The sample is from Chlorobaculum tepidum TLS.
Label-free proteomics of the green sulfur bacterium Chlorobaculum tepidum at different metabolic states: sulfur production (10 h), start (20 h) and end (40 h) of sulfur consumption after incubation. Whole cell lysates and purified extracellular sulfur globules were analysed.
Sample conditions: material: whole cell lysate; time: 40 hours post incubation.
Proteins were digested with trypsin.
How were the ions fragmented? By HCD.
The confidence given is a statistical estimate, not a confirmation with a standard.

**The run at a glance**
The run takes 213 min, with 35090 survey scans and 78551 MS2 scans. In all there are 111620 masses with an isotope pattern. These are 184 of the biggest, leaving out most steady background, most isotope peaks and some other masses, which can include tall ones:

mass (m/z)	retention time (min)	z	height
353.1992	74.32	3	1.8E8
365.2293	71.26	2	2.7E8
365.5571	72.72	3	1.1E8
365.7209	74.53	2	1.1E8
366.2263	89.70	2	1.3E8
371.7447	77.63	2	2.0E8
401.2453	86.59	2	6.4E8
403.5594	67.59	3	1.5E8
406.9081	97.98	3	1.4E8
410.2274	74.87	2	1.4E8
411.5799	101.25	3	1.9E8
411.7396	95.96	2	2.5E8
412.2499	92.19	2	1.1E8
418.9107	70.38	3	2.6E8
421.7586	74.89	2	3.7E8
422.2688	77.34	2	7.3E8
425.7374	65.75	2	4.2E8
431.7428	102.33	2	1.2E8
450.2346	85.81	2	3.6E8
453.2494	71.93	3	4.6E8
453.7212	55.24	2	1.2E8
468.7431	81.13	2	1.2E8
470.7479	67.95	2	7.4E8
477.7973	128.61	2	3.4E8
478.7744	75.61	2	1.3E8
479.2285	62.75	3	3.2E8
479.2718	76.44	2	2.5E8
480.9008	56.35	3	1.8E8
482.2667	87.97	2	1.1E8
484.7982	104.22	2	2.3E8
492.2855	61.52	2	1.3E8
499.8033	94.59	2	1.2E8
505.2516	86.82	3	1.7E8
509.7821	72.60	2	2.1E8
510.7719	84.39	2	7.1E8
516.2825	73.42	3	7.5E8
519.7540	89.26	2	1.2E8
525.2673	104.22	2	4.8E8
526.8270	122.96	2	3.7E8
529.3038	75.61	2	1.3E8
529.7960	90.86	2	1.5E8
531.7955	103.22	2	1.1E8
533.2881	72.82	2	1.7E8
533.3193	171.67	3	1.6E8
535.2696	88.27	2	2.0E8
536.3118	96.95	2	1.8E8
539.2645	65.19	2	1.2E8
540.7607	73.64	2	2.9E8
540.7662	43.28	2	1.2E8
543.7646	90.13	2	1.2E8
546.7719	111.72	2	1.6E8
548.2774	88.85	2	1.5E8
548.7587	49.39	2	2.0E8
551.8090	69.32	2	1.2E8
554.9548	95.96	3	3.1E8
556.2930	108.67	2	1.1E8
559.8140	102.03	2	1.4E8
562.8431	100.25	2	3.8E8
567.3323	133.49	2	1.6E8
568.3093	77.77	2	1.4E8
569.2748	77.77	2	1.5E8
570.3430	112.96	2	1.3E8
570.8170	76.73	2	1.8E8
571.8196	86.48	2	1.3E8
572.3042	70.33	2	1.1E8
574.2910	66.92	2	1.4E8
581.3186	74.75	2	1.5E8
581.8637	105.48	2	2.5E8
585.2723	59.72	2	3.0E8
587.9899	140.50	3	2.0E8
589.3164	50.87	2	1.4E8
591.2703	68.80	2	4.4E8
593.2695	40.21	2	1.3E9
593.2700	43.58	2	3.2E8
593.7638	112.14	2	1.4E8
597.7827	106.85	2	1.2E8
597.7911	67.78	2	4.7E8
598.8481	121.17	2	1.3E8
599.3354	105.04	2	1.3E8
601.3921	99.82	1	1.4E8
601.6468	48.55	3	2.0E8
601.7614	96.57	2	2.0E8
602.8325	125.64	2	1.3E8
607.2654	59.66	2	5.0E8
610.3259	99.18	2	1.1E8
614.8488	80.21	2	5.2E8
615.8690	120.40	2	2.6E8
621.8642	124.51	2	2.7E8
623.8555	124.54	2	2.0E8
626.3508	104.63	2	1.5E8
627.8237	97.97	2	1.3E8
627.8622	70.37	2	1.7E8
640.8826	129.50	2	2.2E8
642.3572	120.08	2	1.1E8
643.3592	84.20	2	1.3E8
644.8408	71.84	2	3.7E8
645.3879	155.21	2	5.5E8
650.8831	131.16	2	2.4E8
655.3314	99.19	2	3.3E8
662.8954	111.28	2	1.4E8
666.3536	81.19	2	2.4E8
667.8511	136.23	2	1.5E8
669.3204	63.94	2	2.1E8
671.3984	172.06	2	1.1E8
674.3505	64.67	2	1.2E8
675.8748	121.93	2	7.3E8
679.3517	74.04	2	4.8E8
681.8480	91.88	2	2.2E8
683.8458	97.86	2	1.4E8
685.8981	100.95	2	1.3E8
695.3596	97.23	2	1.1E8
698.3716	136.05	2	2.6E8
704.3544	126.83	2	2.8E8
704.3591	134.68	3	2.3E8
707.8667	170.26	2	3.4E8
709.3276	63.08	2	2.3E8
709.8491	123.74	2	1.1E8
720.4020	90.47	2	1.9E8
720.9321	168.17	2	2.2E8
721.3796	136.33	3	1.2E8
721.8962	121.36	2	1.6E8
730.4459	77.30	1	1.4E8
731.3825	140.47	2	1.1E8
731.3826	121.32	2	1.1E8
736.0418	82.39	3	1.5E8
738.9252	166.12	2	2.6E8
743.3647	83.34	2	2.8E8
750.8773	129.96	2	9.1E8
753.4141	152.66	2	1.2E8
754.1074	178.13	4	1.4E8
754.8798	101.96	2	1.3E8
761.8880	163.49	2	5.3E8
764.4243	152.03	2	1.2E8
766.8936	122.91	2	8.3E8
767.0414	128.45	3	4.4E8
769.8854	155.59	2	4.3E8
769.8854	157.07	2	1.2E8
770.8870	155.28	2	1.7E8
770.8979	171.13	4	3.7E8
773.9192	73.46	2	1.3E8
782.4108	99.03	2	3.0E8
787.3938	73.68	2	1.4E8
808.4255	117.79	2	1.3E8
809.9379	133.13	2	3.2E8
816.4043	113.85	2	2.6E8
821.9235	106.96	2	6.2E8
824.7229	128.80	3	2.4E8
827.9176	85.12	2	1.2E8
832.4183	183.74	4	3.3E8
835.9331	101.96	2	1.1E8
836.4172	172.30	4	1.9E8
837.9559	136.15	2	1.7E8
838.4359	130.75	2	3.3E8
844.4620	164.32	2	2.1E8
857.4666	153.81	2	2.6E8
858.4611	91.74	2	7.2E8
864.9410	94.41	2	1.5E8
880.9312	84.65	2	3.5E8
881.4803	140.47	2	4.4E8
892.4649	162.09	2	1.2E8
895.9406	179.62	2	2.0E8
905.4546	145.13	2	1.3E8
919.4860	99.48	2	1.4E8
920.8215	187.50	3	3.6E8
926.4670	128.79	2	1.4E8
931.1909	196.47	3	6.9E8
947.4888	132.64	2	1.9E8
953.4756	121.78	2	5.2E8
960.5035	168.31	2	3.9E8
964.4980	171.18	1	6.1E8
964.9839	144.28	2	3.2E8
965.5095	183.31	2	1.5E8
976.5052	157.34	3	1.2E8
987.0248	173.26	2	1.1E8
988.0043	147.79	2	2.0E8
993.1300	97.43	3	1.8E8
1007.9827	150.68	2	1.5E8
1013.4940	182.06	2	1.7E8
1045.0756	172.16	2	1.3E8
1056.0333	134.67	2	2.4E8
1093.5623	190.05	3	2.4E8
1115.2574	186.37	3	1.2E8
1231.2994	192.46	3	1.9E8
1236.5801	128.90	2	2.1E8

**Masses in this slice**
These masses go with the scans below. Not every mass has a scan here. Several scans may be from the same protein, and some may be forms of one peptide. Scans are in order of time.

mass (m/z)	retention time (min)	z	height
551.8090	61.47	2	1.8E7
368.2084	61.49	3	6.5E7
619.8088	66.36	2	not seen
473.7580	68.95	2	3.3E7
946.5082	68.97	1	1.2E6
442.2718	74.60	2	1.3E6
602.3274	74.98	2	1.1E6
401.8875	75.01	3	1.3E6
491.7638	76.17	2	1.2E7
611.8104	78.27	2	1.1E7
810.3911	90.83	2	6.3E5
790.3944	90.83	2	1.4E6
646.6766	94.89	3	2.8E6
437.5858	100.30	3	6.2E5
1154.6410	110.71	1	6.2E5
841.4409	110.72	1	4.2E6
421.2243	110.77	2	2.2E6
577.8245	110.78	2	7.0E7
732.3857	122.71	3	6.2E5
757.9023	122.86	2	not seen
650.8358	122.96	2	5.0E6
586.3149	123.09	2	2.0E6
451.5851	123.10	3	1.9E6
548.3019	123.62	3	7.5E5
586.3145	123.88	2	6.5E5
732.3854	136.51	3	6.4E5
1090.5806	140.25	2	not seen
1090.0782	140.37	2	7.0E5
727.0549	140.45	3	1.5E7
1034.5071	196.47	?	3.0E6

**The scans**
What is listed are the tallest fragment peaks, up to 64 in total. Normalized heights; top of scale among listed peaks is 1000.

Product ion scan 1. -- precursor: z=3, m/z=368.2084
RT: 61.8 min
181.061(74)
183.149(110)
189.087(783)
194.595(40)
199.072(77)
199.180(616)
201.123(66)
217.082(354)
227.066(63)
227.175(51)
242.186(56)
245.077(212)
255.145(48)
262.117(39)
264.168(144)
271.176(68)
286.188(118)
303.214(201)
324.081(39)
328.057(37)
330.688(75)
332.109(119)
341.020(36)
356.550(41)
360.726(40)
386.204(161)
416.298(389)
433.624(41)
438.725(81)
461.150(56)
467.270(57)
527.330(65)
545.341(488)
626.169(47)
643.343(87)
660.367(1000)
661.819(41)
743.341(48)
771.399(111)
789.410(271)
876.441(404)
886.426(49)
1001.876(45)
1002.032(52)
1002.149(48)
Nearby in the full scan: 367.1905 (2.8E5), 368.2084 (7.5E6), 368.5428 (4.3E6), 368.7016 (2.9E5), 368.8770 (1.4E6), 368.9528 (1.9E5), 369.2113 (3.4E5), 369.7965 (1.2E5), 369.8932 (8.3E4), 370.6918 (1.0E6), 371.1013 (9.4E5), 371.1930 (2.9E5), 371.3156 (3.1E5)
Annotation: y(2) +KR = 303.214, y(3) +L = 416.298, y(4) +E = 545.341, y(5) +D = 660.367, y(5) 2+ = 330.688, y(6) +E = 789.410, y(7) +S = 876.441, y(7) 2+ = 438.725, b(2) +LI = 227.175, y(2)-NH3 = 286.188, y(4)-H2O = 527.330, y(4)-H2O 2+ = 264.168, y(5)-NH3 = 643.343, y(6)-H2O = 771.399, y(6)-H2O 2+ = 386.204, a(2) = 199.180, SE-CO internal = 189.087, SE-H2O internal = 199.072, IS internal = 201.123, SE internal = 217.082, ED-H2O internal = 227.066, LK internal = 242.186, ED internal = 245.077, SED internal = 332.109, SEDE internal = 461.150
Proposed sequence: LISEDELKR - 99%
From: Ribosome-recycling factor (frr, Q8KC49)

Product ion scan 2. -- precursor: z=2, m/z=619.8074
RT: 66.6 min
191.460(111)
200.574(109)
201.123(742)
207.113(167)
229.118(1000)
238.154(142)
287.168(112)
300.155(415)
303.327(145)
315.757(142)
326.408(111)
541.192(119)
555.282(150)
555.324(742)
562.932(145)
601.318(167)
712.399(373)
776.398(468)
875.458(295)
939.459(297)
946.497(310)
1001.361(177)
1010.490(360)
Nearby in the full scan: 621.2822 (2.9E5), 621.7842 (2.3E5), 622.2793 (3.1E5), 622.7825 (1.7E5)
Annotation: y(7) = 776.398, y(8) +Y = 939.459, y(9) +A = 1010.490, b(2) +VE = 229.118, b(3) +A = 300.155, y(7)-CH4SO = 712.399, y(8)-CH4SO = 875.458, y(9)-CH4SO = 946.497, a(2) = 201.123
Proposed sequence: VEAYGSQM[Oxidation]PLK - 90%
From: Ribosome-recycling factor (frr, Q8KC49)

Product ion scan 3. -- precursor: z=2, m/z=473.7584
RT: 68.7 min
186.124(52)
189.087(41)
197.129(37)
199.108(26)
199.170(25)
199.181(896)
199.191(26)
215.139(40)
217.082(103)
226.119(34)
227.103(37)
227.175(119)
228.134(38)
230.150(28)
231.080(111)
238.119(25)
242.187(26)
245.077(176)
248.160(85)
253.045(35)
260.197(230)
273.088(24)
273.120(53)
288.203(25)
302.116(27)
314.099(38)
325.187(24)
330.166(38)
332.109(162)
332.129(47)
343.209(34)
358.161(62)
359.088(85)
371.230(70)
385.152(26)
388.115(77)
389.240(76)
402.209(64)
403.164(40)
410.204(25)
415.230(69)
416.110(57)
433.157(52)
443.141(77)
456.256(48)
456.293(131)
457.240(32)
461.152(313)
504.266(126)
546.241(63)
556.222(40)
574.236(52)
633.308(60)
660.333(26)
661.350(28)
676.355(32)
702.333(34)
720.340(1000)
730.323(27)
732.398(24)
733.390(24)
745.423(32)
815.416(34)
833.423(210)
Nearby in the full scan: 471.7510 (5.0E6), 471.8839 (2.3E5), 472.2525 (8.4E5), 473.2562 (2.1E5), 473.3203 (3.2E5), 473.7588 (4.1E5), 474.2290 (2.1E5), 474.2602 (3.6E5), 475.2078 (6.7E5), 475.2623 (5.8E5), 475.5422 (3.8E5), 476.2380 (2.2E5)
Compared with scan 1, the neutral mass is about 156.10 Da lighter. Shared peaks include that scan's b(2). Moved by the same mass: that scan's y(3) to 260.197 (y(2) here), y(4) to 389.240 (y(3) here), y(5) to 504.266 (y(4) here), y(6) to 633.308 (y(5) here), y(7) to 720.340 (y(6) here).
Annotation: y(2) +LK = 260.197, y(3) +E = 389.240, y(4) +D = 504.266, y(5) +E = 633.308, y(6) +S = 720.340, y(7) +I = 833.423, b(2) +LI = 227.175, y(2)-H2O = 242.187, y(3)-H2O = 371.230, y(6)-H2O = 702.333, y(7)-H2O = 815.416, a(2) = 199.181, SE-CO internal = 189.087, SE internal = 217.082, ED internal = 245.077, SED-H2O internal = 314.099, ISE internal = 330.166, SED internal = 332.109, DEL internal = 358.161, SEDE internal = 461.152
Proposed sequence: LISEDELK - 98%
From: Ribosome-recycling factor (frr, Q8KC49)

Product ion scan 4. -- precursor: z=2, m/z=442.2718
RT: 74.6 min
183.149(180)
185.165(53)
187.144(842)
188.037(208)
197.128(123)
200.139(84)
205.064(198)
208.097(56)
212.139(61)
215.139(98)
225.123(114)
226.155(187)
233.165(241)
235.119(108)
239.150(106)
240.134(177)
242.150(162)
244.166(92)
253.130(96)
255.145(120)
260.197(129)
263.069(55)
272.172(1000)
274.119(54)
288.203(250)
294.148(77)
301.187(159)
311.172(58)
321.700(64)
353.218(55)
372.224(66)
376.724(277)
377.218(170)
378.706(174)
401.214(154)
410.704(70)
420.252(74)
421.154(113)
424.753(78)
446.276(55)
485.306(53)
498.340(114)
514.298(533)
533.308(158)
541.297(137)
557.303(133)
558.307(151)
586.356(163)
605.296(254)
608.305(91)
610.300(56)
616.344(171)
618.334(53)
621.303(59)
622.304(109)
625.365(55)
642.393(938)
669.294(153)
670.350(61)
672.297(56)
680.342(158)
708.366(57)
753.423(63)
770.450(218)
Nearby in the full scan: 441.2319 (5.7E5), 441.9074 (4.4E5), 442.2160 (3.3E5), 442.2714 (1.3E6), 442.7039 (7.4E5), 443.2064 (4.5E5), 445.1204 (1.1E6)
Annotation: y(2) +PR = 272.172, y(3) +E = 401.214, y(4) +I = 514.298, y(5) +K = 642.393, y(5) 2+ = 321.700, y(6) +Q = 770.450, b(2) +IQ = 242.150, y(2)-NH3 = 255.145, y(5)-NH3 = 625.365, y(6)-NH3 = 753.423, y(6)-H2O 2+ = 376.724, y(6)-NH3 2+ = 377.218, b(2)-NH3 = 225.123, b(3)-NH3 = 353.218, b(4)-H2O 2+ = 233.165
Proposed sequence: IQKIEPR - 99%
From: Ribosome-recycling factor (frr, Q8KC49)

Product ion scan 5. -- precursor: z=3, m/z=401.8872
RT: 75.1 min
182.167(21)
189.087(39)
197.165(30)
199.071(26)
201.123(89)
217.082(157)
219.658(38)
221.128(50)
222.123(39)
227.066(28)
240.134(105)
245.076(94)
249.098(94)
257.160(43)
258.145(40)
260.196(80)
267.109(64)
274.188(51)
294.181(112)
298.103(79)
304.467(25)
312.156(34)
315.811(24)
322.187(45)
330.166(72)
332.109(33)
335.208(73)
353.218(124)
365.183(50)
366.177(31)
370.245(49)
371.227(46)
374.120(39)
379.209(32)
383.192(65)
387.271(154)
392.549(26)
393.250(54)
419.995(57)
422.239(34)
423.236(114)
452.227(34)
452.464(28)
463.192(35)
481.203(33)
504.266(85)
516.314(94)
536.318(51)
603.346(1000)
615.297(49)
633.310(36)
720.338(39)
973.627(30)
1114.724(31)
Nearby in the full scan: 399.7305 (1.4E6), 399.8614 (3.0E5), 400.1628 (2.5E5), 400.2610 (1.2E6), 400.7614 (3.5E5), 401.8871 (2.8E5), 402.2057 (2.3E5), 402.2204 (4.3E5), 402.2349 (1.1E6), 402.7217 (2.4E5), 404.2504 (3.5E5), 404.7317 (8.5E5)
Against scan 3, the neutral mass is about 257.14 Da heavier. Shared peaks include scan 3's y(2), y(4), y(5) and y(6).
Annotation: y(2) +LK = 260.196, y(4) +DE = 504.266, y(5) +E = 633.310, y(6) +S = 720.338, b(2) +EK = 258.145, b(3) +L = 371.227, y(5)-H2O = 615.297, b(2)-H2O = 240.134, b(3)-H2O = 353.218
Proposed sequence: EKLISEDELK - 99%
From: Ribosome-recycling factor (frr, Q8KC49)

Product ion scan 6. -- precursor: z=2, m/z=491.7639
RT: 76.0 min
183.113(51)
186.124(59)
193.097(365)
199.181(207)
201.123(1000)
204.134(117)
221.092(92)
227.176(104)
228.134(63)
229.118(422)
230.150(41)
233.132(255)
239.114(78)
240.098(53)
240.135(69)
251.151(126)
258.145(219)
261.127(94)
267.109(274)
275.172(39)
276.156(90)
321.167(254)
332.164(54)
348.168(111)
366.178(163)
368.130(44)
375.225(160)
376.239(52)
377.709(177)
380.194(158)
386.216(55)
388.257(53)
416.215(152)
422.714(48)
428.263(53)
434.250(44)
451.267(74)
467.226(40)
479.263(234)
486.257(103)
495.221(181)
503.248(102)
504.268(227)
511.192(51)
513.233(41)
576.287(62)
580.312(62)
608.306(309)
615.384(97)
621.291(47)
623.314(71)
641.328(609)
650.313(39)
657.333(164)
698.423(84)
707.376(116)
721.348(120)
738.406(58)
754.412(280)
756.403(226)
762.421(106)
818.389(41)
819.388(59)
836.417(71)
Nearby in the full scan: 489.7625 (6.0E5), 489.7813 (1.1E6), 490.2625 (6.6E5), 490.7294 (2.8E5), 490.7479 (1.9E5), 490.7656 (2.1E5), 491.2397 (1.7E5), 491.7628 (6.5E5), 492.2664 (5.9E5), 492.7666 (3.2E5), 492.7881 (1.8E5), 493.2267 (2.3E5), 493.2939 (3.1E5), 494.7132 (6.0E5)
Annotation: y(2) +EK = 276.156, y(3) +V = 375.225, y(4) +E = 504.268, y(5) +H = 641.328, y(5) 2+ = 321.167, y(6) +I = 754.412, y(6) 2+ = 377.709, y(7) 2+ +L = 434.250, b(2) +DL = 229.118, b(4) +IH = 479.263, b(4) 2+ = 240.135, b(5) +E = 608.306, b(6) +V = 707.376, b(7) +E = 836.417, y(2)-H2O = 258.145, y(4)-H2O = 486.257, y(5)-H2O = 623.314, a(2) = 201.123, a(4) = 451.267, a(5) = 580.312, LI-CO internal = 199.181, LI internal = 227.176, HE-CO internal = 239.114, IH internal = 251.151, HE internal = 267.109, HEV-H2O internal = 348.168, HEV internal = 366.178, IHE internal = 380.194, HEVE internal = 495.221
Proposed sequence: DLIHEVEK - 99%
From: Ribosome-recycling factor (frr, Q8KC49)

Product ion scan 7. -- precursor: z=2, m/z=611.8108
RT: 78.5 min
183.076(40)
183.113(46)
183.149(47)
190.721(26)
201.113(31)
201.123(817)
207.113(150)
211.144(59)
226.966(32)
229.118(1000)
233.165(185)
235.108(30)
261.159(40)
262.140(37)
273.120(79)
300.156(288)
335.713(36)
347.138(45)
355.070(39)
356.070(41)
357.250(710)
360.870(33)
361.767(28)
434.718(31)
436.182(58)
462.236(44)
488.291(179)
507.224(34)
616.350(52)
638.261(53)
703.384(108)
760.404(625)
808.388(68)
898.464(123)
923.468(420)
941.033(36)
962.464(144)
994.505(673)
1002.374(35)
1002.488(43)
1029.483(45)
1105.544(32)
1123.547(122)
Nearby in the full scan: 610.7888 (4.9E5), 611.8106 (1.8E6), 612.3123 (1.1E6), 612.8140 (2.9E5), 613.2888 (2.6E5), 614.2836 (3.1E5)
Compared with scan 2, this peptide measures about 15.99 Da lighter. The peaks in common include scan 2's b(2) and b(3). Moved by the same mass: scan 2's y(7) to 760.404, y(8) to 923.468, y(9) to 994.505.
Annotation: y(3) +PLK = 357.250, y(4) +M = 488.291, y(5) +Q = 616.350, y(6) +S = 703.384, y(7) +G = 760.404, y(8) +Y = 923.468, y(8) 2+ = 462.236, y(9) +A = 994.505, y(10) +E = 1123.547, b(2) +VE = 229.118, b(3) +A = 300.156, y(10)-H2O = 1105.544, a(2) = 201.123, PL-CO internal = 183.149, AY-CO internal = 207.113, PL internal = 211.144, AY internal = 235.108, GSQ internal = 273.120, SQM internal = 347.138, YGSQ internal = 436.182
Proposed sequence: VEAYGSQMPLK - 99%
From: Ribosome-recycling factor (frr, Q8KC49)

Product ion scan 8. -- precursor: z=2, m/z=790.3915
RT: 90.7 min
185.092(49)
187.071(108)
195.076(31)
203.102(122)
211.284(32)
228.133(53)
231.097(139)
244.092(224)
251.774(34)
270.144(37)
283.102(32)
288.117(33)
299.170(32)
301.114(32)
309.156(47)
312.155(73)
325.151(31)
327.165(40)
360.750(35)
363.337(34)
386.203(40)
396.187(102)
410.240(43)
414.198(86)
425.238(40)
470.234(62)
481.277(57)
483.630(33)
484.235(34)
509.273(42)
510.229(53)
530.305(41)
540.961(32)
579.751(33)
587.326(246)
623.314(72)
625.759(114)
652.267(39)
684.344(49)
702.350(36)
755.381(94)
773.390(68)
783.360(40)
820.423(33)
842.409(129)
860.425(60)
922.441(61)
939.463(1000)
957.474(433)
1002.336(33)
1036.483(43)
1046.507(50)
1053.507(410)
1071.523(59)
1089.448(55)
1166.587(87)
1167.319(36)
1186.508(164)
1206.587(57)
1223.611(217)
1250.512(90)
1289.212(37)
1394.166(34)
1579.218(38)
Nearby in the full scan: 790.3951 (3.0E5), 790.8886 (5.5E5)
Annotation: none
Proposed sequence: unidentified

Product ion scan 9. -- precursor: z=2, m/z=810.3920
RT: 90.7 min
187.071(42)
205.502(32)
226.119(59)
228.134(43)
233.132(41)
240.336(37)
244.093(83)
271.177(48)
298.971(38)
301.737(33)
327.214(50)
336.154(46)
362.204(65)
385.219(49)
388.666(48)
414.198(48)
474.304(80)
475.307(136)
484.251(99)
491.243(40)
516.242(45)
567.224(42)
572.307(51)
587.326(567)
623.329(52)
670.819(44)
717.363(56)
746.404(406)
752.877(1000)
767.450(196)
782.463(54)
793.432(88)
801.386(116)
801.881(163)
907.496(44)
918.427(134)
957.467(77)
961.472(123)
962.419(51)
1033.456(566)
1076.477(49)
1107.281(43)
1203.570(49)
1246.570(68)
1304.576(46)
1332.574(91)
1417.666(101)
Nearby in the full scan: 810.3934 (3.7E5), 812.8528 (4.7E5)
Annotation: none
Proposed sequence: none found

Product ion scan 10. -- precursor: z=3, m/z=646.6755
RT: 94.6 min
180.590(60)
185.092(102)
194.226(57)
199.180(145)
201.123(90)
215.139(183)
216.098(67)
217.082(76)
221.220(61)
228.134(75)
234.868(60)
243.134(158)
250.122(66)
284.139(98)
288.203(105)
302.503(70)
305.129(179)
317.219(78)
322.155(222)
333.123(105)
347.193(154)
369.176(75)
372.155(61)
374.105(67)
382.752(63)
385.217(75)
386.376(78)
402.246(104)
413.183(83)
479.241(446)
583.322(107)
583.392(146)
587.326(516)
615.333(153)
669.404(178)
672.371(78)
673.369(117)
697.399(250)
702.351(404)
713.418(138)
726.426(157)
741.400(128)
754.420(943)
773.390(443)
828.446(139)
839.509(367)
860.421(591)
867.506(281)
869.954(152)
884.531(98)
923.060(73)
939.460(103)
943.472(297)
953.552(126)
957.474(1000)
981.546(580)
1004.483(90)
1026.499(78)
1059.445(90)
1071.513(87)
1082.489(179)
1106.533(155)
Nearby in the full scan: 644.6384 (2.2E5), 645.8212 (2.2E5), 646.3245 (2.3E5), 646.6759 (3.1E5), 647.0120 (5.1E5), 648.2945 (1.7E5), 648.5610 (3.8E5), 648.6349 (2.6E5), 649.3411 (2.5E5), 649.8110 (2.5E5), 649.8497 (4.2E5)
Annotation: y(2) +IR = 288.203, y(3) +N = 402.246, y(5) +GQ = 587.326, y(6) +D = 702.351, y(7) +A = 773.390, y(8) +S = 860.421, y(9) +P = 957.474, y(9) 2+ = 479.241, y(10) +N = 1071.513, b(7) = 697.399, b(8) +G = 754.420, b(9) +L = 867.506, b(10) +N = 981.546, b(12) 2+ +PS = 583.322, y(3)-NH3 = 385.217, y(9)-H2O = 939.460, a(7) = 669.404, a(8) = 726.426, a(9) = 839.509, a(10) = 953.552, PS internal = 185.092, LN internal = 228.134
Proposed sequence: AIRDAGLGLNPSADGQNIR - 99%
From: Ribosome-recycling factor (frr, Q8KC49)

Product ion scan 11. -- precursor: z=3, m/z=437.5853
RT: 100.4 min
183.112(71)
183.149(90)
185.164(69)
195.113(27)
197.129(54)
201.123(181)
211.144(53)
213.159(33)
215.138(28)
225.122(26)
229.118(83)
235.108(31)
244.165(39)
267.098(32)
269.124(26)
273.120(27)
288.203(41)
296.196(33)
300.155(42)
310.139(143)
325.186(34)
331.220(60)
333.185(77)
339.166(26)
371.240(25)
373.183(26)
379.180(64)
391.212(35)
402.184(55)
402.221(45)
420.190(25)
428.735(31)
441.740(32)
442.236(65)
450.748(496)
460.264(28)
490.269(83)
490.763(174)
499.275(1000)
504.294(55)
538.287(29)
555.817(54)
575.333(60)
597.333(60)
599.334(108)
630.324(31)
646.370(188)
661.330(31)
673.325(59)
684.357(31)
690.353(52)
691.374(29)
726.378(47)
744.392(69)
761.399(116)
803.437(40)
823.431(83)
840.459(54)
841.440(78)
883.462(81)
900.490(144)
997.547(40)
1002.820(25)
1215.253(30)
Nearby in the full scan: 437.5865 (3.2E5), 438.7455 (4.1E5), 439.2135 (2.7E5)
Annotation: y(2) +RR = 331.220, y(3) +E = 460.264, y(5) +TE = 690.353, y(6) +L = 803.437, y(6) 2+ = 402.221, y(7) +P = 900.490, y(7) 2+ = 450.748, y(8) +P = 997.547, y(8) 2+ = 499.275, y(8) 3+ = 333.185, y(9) 2+ +I = 555.817, y(10) 2+ +S = 599.334, b(2) +IS = 201.123, y(5)-NH3 = 673.325, y(7)-NH3 = 883.462, y(7)-H2O 2+ = 441.740, y(7)-NH3 2+ = 442.236, y(8)-H2O 2+ = 490.269, y(8)-NH3 2+ = 490.763, b(2)-H2O = 183.112, b(3)-H2O = 296.196, IP-CO internal = 183.149, PP internal = 195.113, LT-H2O internal = 197.129, IP internal = 211.144, LT internal = 215.138, PPLTE internal = 538.287, PLTEER internal = 726.378
Proposed sequence: ISIPPLTEERR - 99%
From: Ribosome-recycling factor (frr, Q8KC49)

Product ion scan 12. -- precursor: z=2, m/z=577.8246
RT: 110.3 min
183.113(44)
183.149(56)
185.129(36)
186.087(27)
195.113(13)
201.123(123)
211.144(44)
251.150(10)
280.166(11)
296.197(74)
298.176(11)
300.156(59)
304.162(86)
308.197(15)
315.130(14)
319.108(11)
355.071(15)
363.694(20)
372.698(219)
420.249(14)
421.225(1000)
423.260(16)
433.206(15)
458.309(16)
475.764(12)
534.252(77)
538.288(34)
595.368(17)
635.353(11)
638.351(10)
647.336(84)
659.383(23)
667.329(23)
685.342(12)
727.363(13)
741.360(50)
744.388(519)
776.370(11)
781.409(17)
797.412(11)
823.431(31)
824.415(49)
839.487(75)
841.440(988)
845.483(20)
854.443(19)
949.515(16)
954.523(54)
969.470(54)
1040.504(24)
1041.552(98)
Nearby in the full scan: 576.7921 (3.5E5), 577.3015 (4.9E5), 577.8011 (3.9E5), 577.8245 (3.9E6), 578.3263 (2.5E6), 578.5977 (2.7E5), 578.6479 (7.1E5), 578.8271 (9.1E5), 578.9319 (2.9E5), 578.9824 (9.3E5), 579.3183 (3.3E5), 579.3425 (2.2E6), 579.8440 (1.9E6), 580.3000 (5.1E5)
Compared with scan 11, the neutral mass is about 156.10 Da lighter. Shared peaks include that scan's b(2). Shifted by that mass, divided by the ion's charge: that scan's y(3) to 304.162 (y(2) here), y(5) to 534.252 (y(4) here), y(6) to 647.336 (y(5) here), y(7) to 744.388 (y(6) here), y(7) 2+ to 372.698 (y(6) 2+ here).
Annotation: y(2) +ER = 304.162, y(3) +E = 433.206, y(4) +T = 534.252, y(5) +L = 647.336, y(6) +P = 744.388, y(6) 2+ = 372.698, y(7) +P = 841.440, y(7) 2+ = 421.225, y(8) +I = 954.523, y(9) +S = 1041.552, b(2) +IS = 201.123, y(6)-NH3 = 727.363, y(6)-H2O 2+ = 363.694, y(7)-H2O = 823.431, y(7)-NH3 = 824.415, b(2)-H2O = 183.113, b(3)-H2O = 296.197, IP-CO internal = 183.149, PP internal = 195.113, IP internal = 211.144, SIP-H2O internal = 280.166, SIP internal = 298.176, IPP internal = 308.197, PPLTE internal = 538.288, PPLTEE internal = 667.329
Proposed sequence: ISIPPLTEER - 99%
From: Ribosome-recycling factor (frr, Q8KC49)

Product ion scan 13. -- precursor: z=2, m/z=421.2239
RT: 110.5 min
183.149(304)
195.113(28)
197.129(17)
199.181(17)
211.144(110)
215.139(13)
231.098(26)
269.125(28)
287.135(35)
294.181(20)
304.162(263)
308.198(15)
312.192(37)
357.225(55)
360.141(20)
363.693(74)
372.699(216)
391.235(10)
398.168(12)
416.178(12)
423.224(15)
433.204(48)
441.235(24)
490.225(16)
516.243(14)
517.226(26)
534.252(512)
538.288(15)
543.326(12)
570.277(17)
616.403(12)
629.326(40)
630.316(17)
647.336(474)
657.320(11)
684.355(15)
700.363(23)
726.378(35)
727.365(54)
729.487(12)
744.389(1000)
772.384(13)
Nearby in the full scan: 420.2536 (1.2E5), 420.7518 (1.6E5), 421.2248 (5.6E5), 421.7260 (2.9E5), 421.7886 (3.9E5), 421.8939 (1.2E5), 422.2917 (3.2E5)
Relative to scan 12, this peptide measures about 313.20 Da lighter. The two peak together, so the shorter may have broken off the longer in the ion source. Recurring here: scan 12's y(2), y(3), y(4), y(5), y(6) and y(6) 2+.
Annotation: y(2) +ER = 304.162, y(3) +E = 433.204, y(4) +T = 534.252, y(5) +L = 647.336, y(6) +P = 744.389, y(6) 2+ = 372.699, b(2) +PP = 195.113, b(3) +L = 308.198, b(5) +TE = 538.288, y(2)-NH3 = 287.135, y(3)-NH3 = 416.178, y(4)-H2O = 516.243, y(4)-NH3 = 517.226, y(5)-H2O = 629.326, y(5)-NH3 = 630.316, y(6)-H2O = 726.378, y(6)-NH3 = 727.365, y(6)-H2O 2+ = 363.693, b(4)-H2O = 391.235, PL-CO internal = 183.149, LT-H2O internal = 197.129, PL internal = 211.144, LT internal = 215.139, TE internal = 231.098, PLT-H2O internal = 294.181, PLT internal = 312.192, TEE internal = 360.141, PLTE internal = 441.235, PLTEE internal = 570.277
Proposed sequence: PPLTEER - 99%
From: Ribosome-recycling factor (frr, Q8KC49)

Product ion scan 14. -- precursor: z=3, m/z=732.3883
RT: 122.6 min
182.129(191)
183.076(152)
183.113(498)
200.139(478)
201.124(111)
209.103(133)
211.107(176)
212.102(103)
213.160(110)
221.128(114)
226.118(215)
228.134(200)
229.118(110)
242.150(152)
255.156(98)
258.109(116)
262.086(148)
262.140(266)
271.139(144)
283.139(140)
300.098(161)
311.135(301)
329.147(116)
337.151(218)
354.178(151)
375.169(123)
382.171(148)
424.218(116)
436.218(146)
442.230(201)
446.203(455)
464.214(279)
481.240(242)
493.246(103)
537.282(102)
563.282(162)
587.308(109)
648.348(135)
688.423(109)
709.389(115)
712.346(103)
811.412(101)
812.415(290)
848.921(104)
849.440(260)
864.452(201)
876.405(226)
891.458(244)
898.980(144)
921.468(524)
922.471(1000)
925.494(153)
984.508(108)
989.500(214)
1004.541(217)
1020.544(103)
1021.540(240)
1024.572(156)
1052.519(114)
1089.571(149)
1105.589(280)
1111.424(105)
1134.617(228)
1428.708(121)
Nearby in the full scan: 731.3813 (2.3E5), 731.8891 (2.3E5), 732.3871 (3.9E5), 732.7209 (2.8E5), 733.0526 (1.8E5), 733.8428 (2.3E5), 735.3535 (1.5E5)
Annotation: y(2) +DK = 262.140, y(3) +W[Oxidation] = 464.214, y(4) +V = 563.282, y(7) +TVQ = 891.458, y(8) +L = 1004.541, y(9) +T = 1105.589, y(12) +DAH = 1428.708, y(15) 2+ +GVL = 849.440, y(16) 2+ +V = 898.980, y(18) 2+ +GN = 984.508, b(2) +QV = 228.134, y(3)-H2O = 446.203, y(14)-NH3 2+ = 812.415, b(2)-NH3 = 211.107, b(4)-NH3 = 382.171, b(5)-NH3 = 481.240, b(6)-H2O = 537.282, b(9)-H2O = 864.452, b(12)-H2O 2+ = 587.308, a(2) = 200.139, VGN internal = 271.139
Proposed sequence: QVGNVGVLDAHTLTVQVW[Oxidation]DK - 90%
From: Ribosome-recycling factor (frr, Q8KC49)

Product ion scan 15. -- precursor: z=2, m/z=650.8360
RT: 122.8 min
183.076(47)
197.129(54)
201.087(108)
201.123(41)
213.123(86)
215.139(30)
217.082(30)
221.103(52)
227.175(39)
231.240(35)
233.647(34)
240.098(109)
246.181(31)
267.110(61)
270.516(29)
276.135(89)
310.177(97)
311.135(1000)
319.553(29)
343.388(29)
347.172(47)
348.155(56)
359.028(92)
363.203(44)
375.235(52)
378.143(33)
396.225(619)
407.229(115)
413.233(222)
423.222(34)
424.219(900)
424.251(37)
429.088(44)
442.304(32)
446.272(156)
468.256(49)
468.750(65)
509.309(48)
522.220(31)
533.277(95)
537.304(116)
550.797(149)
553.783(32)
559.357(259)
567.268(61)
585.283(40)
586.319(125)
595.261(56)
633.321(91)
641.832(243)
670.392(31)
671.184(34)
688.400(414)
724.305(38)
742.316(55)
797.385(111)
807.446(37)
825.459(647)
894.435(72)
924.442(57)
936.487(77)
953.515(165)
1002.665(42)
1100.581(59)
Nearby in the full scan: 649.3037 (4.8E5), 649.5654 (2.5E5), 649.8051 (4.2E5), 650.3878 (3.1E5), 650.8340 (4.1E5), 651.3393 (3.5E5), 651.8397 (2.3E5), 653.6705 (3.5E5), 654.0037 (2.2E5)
Annotation: y(3) +SIR = 375.235, y(4) +A = 446.272, y(5) +L = 559.357, y(6) +E = 688.400, y(7) +H = 825.459, y(7) 2+ = 413.233, y(8) +Q = 953.515, y(9) +F = 1100.581, y(9) 2+ = 550.797, y(10) 2+ +A = 586.319, b(2) +EA = 201.087, b(3) +F = 348.155, b(6) +QHE = 742.316, y(6)-H2O = 670.392, y(7)-H2O = 807.446, y(8)-NH3 = 936.487, y(8)-H2O 2+ = 468.256, y(8)-NH3 2+ = 468.750, b(2)-H2O = 183.076, b(5)-H2O = 595.261, b(6)-H2O = 724.305, parent-H2O 2+ = 641.832, AFQ internal = 347.172
Proposed sequence: EAFQHELASIR - 99%
From: Ribosome-recycling factor (frr, Q8KC49)

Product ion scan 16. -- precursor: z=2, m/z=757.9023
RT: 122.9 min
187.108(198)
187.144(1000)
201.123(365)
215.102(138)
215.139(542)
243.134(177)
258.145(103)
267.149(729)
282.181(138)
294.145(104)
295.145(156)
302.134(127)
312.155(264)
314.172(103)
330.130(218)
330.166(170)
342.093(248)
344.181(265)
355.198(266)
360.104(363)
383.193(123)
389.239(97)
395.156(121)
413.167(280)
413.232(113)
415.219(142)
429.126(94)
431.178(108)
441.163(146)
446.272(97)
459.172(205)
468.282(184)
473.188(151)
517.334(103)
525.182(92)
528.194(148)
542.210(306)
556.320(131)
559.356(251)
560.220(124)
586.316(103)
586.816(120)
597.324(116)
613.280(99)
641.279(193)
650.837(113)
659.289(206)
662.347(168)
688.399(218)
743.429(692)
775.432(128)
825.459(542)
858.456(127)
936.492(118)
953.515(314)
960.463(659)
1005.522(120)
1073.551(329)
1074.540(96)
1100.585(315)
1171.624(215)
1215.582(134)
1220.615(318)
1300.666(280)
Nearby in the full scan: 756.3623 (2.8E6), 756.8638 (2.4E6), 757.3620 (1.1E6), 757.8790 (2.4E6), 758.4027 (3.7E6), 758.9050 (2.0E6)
Against scan 15, this peptide measures about 214.13 Da heavier. Recurring here: that scan's y(4), y(5), y(6), y(7), y(7) 2+, y(8), y(9) and y(10) 2+. Shifted by that mass: scan 15's b(2) to 415.219 (b(4) here).
Annotation: y(4) = 446.272, y(5) +L = 559.356, y(6) +E = 688.399, y(7) +H = 825.459, y(7) 2+ = 413.232, y(8) +Q = 953.515, y(9) +F = 1100.585, y(10) +A = 1171.624, y(10) 2+ = 586.316, y(11) +E = 1300.666, y(11) 2+ = 650.837, b(2) +TI = 215.139, b(3) +E = 344.181, b(4) +A = 415.219, y(8)-NH3 = 936.492, a(2) = 187.144, IEA internal = 314.172, y(10) 2+ iso1 = 586.816
Proposed sequence: TIEAFQHELASIR - 99%
From: Ribosome-recycling factor (frr, Q8KC49)

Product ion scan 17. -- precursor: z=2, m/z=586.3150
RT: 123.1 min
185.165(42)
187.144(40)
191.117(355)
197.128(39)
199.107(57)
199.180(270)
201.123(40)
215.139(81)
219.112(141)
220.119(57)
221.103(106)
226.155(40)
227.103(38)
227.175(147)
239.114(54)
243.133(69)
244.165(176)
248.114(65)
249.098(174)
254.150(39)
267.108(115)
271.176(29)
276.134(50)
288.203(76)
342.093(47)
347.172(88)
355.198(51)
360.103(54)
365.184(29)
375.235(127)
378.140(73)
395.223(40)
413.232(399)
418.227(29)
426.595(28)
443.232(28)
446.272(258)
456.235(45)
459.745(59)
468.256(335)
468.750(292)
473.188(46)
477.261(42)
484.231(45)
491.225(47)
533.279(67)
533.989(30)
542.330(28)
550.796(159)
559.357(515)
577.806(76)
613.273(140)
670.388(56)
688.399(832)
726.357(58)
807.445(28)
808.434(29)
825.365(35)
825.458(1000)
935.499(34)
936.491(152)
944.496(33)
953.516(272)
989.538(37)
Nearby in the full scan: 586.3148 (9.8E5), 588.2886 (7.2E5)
Against scan 15, this peptide measures about 129.04 Da lighter. Shared peaks include scan 15's y(3), y(4), y(5), y(6), y(7), y(7) 2+, y(8) and y(9) 2+. Moved by the same mass: scan 15's b(3) to 219.112 (b(2) here), b(6) to 613.273 (b(5) here).
Annotation: y(2) +IR = 288.203, y(3) +S = 375.235, y(4) +A = 446.272, y(5) +L = 559.357, y(6) +E = 688.399, y(7) +H = 825.458, y(7) 2+ = 413.232, y(8) +Q = 953.516, y(8) 2+ = 477.261, y(9) 2+ +F = 550.796, b(2) +AF = 219.112, b(3) +Q = 347.172, b(4) +H = 484.231, b(5) +E = 613.273, b(6) +L = 726.357, y(2)-NH3 = 271.176, y(5)-NH3 = 542.330, y(6)-H2O = 670.388, y(7)-H2O = 807.445, y(7)-NH3 = 808.434, y(8)-H2O = 935.499, y(8)-NH3 = 936.491, y(8)-H2O 2+ = 468.256, y(8)-NH3 2+ = 468.750, a(2) = 191.117, a(4) = 456.235, parent-NH3 2+ = 577.806, SI internal = 201.123, EL-CO internal = 215.139, HE-CO internal = 239.114, EL internal = 243.133, HE-H2O internal = 249.098, HE internal = 267.108, FQ internal = 276.134
Proposed sequence: AFQHELASIR - 99%
From: Ribosome-recycling factor (frr, Q8KC49)

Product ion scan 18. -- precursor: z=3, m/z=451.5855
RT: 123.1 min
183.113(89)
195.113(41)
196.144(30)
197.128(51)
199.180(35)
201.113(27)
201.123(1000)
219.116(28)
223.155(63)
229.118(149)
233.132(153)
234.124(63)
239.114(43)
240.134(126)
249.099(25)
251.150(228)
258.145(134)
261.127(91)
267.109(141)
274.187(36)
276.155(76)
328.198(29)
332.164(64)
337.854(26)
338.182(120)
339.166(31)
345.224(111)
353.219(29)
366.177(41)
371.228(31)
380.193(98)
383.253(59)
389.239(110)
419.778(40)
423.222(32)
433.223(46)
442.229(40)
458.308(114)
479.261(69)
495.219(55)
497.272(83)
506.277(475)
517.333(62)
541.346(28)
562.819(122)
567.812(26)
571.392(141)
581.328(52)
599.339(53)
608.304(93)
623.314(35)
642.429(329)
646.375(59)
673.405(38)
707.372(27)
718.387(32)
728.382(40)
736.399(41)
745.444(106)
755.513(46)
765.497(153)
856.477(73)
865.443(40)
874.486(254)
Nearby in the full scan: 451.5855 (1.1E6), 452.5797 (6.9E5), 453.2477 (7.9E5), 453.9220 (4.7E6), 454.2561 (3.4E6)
Relative to scan 6, the neutral mass is about 370.22 Da heavier. Shared peaks include scan 6's b(2), b(4), b(4) 2+, b(5), b(6) and y(2). Shifted by that mass, divided by the ion's charge: scan 6's y(3) to 745.444 (y(6) here), y(4) to 874.486 (y(7) here), y(5) 2+ to 506.277 (y(8) 2+ here), y(6) 2+ to 562.819 (y(9) 2+ here).
Annotation: y(2) +EK = 276.155, y(3) +L = 389.239, y(4) +K = 517.333, y(5) +E = 646.375, y(6) +V = 745.444, y(7) +E = 874.486, y(8) 2+ +H = 506.277, y(8) 3+ = 337.854, y(9) 2+ +I = 562.819, b(2) +DL = 229.118, b(4) +IH = 479.261, b(4) 2+ = 240.134, b(5) +E = 608.304, b(6) +V = 707.372, y(2)-H2O = 258.145, y(3)-H2O = 371.228, y(7)-H2O = 856.477, y(8)-H2O 2+ = 497.272, a(2) = 201.123, IH-CO internal = 223.155, HE-CO internal = 239.114, HE-H2O internal = 249.099, IH internal = 251.150, HE internal = 267.109, HEV internal = 366.177, IHE internal = 380.193, HEVE internal = 495.219
Proposed sequence: DLIHEVEKLEK - 99%
From: Ribosome-recycling factor (frr, Q8KC49)

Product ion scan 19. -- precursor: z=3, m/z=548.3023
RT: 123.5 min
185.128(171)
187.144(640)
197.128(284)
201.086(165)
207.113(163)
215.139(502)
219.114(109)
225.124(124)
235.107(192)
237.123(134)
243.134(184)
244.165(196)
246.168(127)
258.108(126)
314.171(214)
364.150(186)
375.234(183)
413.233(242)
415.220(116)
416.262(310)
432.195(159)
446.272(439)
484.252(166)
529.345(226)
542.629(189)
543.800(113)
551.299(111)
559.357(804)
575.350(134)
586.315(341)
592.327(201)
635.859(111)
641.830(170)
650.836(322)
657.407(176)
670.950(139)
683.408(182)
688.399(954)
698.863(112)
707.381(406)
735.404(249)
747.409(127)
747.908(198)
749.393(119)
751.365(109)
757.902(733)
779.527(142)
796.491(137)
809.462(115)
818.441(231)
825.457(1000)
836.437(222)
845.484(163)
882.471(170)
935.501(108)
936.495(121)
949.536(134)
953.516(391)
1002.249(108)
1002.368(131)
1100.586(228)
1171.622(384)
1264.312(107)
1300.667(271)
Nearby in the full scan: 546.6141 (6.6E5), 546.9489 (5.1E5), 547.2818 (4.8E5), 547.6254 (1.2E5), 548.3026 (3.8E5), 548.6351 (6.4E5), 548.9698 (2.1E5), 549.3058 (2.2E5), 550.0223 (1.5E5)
Compared with scan 16, the neutral mass is about 128.10 Da heavier. Recurring here: that scan's y(7), y(7) 2+, y(8), y(9), y(10), y(10) 2+, y(11) and y(11) 2+.
Annotation: y(3) +SIR = 375.234, y(4) +A = 446.272, y(5) +L = 559.357, y(6) +E = 688.399, y(7) +H = 825.457, y(7) 2+ = 413.233, y(8) +Q = 953.516, y(9) +F = 1100.586, y(10) +A = 1171.622, y(10) 2+ = 586.315, y(11) +E = 1300.667, y(11) 2+ = 650.836, y(12) 2+ +I = 707.381, y(13) 2+ +T = 757.902, b(7) = 818.441, y(8)-H2O = 935.501, y(8)-NH3 = 936.495, y(11)-H2O 2+ = 641.830, y(12)-NH3 2+ = 698.863, y(13)-NH3 2+ = 749.393, parent-NH3 3+ = 542.629, LA internal = 185.128, TI-CO internal = 187.144, TI-H2O internal = 197.128, EA internal = 201.086, TI internal = 215.139, AF internal = 219.114, IE-H2O internal = 225.124, IE internal = 243.134, IEA internal = 314.171, TIEA internal = 415.220
Proposed sequence: KTIEAFQHELASIR - 99%
From: Ribosome-recycling factor (frr, Q8KC49)

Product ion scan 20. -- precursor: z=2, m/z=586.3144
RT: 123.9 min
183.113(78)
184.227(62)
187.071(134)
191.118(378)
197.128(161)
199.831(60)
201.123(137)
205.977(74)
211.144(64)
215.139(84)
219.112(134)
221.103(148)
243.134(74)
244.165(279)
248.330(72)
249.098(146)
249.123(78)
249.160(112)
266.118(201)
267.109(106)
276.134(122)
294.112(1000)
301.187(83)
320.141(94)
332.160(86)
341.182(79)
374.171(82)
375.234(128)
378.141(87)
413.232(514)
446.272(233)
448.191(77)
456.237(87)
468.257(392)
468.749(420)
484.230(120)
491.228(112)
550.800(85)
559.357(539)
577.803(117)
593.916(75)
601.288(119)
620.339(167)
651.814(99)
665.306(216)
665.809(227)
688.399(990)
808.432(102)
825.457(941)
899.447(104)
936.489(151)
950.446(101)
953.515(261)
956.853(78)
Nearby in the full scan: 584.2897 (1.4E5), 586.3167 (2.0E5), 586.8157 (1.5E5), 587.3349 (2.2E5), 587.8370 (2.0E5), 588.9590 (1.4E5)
The same precursor as scan 17. Shared peaks include scan 17's y(3), y(4), y(5), y(6), y(7), y(7) 2+, y(8) and y(9) 2+.
Annotation: y(3) +SIR = 375.234, y(4) +A = 446.272, y(5) +L = 559.357, y(6) +E = 688.399, y(7) +H = 825.457, y(7) 2+ = 413.232, y(8) +Q = 953.515, y(9) 2+ +F = 550.800, b(2) +AF = 219.112, b(4) +QH = 484.230, y(7)-NH3 = 808.432, y(8)-NH3 = 936.489, y(8)-H2O 2+ = 468.257, y(8)-NH3 2+ = 468.749, a(2) = 191.118, a(4) = 456.237, parent-NH3 2+ = 577.803, SI-H2O internal = 183.113, SI internal = 201.123, EL-CO internal = 215.139, EL internal = 243.134, HE-H2O internal = 249.098, HE internal = 267.109, FQ internal = 276.134
Proposed sequence: AFQHELASIR - 99%
From: Ribosome-recycling factor (frr, Q8KC49)

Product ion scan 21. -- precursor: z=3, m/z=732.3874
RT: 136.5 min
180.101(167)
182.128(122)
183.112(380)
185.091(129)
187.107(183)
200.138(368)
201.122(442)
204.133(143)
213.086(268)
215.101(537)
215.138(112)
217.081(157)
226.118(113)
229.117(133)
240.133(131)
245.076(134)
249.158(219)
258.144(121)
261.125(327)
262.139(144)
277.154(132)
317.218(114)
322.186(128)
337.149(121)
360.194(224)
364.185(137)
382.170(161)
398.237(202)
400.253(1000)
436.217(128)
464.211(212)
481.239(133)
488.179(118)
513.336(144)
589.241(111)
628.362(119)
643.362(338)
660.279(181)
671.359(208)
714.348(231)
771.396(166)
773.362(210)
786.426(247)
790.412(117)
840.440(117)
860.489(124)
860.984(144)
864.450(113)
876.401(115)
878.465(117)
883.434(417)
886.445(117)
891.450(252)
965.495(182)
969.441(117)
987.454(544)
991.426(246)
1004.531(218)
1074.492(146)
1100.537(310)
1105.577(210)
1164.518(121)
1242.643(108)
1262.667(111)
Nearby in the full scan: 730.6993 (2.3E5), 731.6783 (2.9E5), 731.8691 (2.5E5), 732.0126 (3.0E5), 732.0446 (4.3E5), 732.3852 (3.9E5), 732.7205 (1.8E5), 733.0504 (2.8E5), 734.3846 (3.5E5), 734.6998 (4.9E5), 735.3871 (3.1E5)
Annotation: y(2) +DK = 262.139, y(3) +W[Oxidation] = 464.211, y(6) +VQV = 790.412, y(7) +T = 891.450, y(8) +L = 1004.531, y(9) +T = 1105.577, y(10) +H = 1242.643, y(13) 2+ +LDA = 771.396, y(15)-H2O 2+ = 840.440, b(4)-NH3 = 382.170, b(5)-NH3 = 481.239, b(9)-H2O = 864.450, a(2) = 200.138
Proposed sequence: QVGNVGVLDAHTLTVQVW[Oxidation]DK - 40%; alternatively anything else - 60%
From: Ribosome-recycling factor (frr, Q8KC49), if the peptide is right

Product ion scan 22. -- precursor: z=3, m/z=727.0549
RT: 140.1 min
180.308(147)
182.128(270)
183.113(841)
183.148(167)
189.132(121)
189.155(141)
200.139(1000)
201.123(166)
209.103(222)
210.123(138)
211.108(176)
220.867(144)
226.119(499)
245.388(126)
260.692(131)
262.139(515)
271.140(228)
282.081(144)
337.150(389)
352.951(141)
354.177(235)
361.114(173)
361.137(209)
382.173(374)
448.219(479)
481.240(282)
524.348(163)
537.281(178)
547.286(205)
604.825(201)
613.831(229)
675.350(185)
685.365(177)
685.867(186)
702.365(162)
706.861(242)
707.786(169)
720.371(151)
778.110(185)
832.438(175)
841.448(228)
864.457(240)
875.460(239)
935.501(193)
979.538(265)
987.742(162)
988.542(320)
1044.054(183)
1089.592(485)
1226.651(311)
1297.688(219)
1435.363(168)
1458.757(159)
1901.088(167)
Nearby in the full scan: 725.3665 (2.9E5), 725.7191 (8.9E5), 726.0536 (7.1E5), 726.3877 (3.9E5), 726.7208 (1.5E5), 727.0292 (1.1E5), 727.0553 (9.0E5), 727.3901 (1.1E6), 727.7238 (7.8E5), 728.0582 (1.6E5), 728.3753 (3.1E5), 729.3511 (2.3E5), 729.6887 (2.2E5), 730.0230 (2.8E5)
Compared with scan 14, the neutral mass is about 16.00 Da lighter. Recurring here: that scan's y(2). Shifted by that mass: that scan's y(3) to 448.219, y(4) to 547.286, y(7) to 875.460, y(8) to 988.542, y(9) to 1089.592.
Annotation: y(2) +DK = 262.139, y(3) +W = 448.219, y(4) +V = 547.286, y(5) +Q = 675.350, y(7) +TV = 875.460, y(8) +L = 988.542, y(9) +T = 1089.592, y(10) +H = 1226.651, y(10) 2+ = 613.831, y(11) +A = 1297.688, y(12) 2+ +D = 706.861, y(15) 2+ +GVL = 841.448, y(10)-H2O 2+ = 604.825, y(15)-H2O 2+ = 832.438, b(2)-H2O = 210.123, b(2)-NH3 = 211.108, b(4)-NH3 = 382.173, b(5)-NH3 = 481.240, b(6)-H2O = 537.281, b(9)-H2O = 864.457, b(10)-H2O = 935.501, a(2) = 200.139, TV-H2O internal = 183.113, TV internal = 201.123, AH internal = 209.103, VGN internal = 271.140
Proposed sequence: QVGNVGVLDAHTLTVQVWDK - 99%
From: Ribosome-recycling factor (frr, Q8KC49)

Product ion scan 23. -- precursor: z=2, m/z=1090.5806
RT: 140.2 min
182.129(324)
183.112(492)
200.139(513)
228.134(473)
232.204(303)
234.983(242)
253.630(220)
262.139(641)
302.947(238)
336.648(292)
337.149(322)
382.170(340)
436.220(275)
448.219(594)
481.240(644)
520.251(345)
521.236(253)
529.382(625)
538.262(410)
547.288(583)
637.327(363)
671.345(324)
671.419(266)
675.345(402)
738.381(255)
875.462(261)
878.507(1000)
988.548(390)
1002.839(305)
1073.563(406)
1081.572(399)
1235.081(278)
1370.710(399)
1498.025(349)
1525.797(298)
Annotation: y(2) +DK = 262.139, y(3) +W = 448.219, y(4) +V = 547.288, y(5) +Q = 675.345, y(7) +TV = 875.462, y(8) +L = 988.548, y(13) = 1525.797, b(2) +QV = 228.134, b(4)-NH3 = 382.170, b(5)-NH3 = 481.240, b(6)-NH3 = 538.262, b(7)-NH3 = 637.327, a(2) = 200.139, parent-NH3 2+ = 1081.572
Proposed sequence: QVGNVGVLDAHTLTVQVWDK isolated at M+1 - 90%
From: Ribosome-recycling factor (frr, Q8KC49)

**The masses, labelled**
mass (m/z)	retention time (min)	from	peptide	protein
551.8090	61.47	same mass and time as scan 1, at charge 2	LISEDELKR	frr
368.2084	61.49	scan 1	LISEDELKR	frr
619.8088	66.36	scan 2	VEAYGSQM[Oxidation]PLK	frr
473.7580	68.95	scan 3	LISEDELK	frr
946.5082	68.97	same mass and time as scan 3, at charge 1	LISEDELK	frr
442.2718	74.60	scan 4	IQKIEPR	frr
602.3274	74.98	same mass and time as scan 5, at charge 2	EKLISEDELK	frr
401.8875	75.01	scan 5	EKLISEDELK	frr
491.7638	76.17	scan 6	DLIHEVEK	frr
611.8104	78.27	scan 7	VEAYGSQMPLK	frr
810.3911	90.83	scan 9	not assigned	-
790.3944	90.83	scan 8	not assigned	-
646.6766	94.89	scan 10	AIRDAGLGLNPSADGQNIR	frr
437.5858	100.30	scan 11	ISIPPLTEERR	frr
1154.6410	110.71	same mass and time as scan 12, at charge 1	ISIPPLTEER	frr
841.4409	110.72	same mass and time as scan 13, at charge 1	PPLTEER	frr
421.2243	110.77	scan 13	PPLTEER	frr
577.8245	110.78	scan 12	ISIPPLTEER	frr
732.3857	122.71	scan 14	QVGNVGVLDAHTLTVQVW[Oxidation]DK	frr
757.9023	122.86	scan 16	TIEAFQHELASIR	frr
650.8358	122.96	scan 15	EAFQHELASIR	frr
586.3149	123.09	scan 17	AFQHELASIR	frr
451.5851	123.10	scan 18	DLIHEVEKLEK	frr
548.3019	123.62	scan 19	KTIEAFQHELASIR	frr
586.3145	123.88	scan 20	AFQHELASIR	frr
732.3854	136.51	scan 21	QVGNVGVLDAHTLTVQVW[Oxidation]DK (only a guess)	frr, if the peptide is right
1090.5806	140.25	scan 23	QVGNVGVLDAHTLTVQVWDK isolated at M+1	frr
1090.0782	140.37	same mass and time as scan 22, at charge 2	QVGNVGVLDAHTLTVQVWDK	frr
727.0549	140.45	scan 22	QVGNVGVLDAHTLTVQVWDK	frr
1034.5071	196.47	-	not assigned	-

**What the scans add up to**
- Scans 1, 2, 3, 4, 5, 6, 7, 10, 11, 12, 13, 14, 15, 16, 17, 18, 19, 20, 22 and 23: 16 peptides of Ribosome-recycling factor (frr, Q8KC49). These scans cover residues 7-13, 16-29, 43-73, 82-111 and 135-156 of its 186 residues. Scan 21 may belong here too.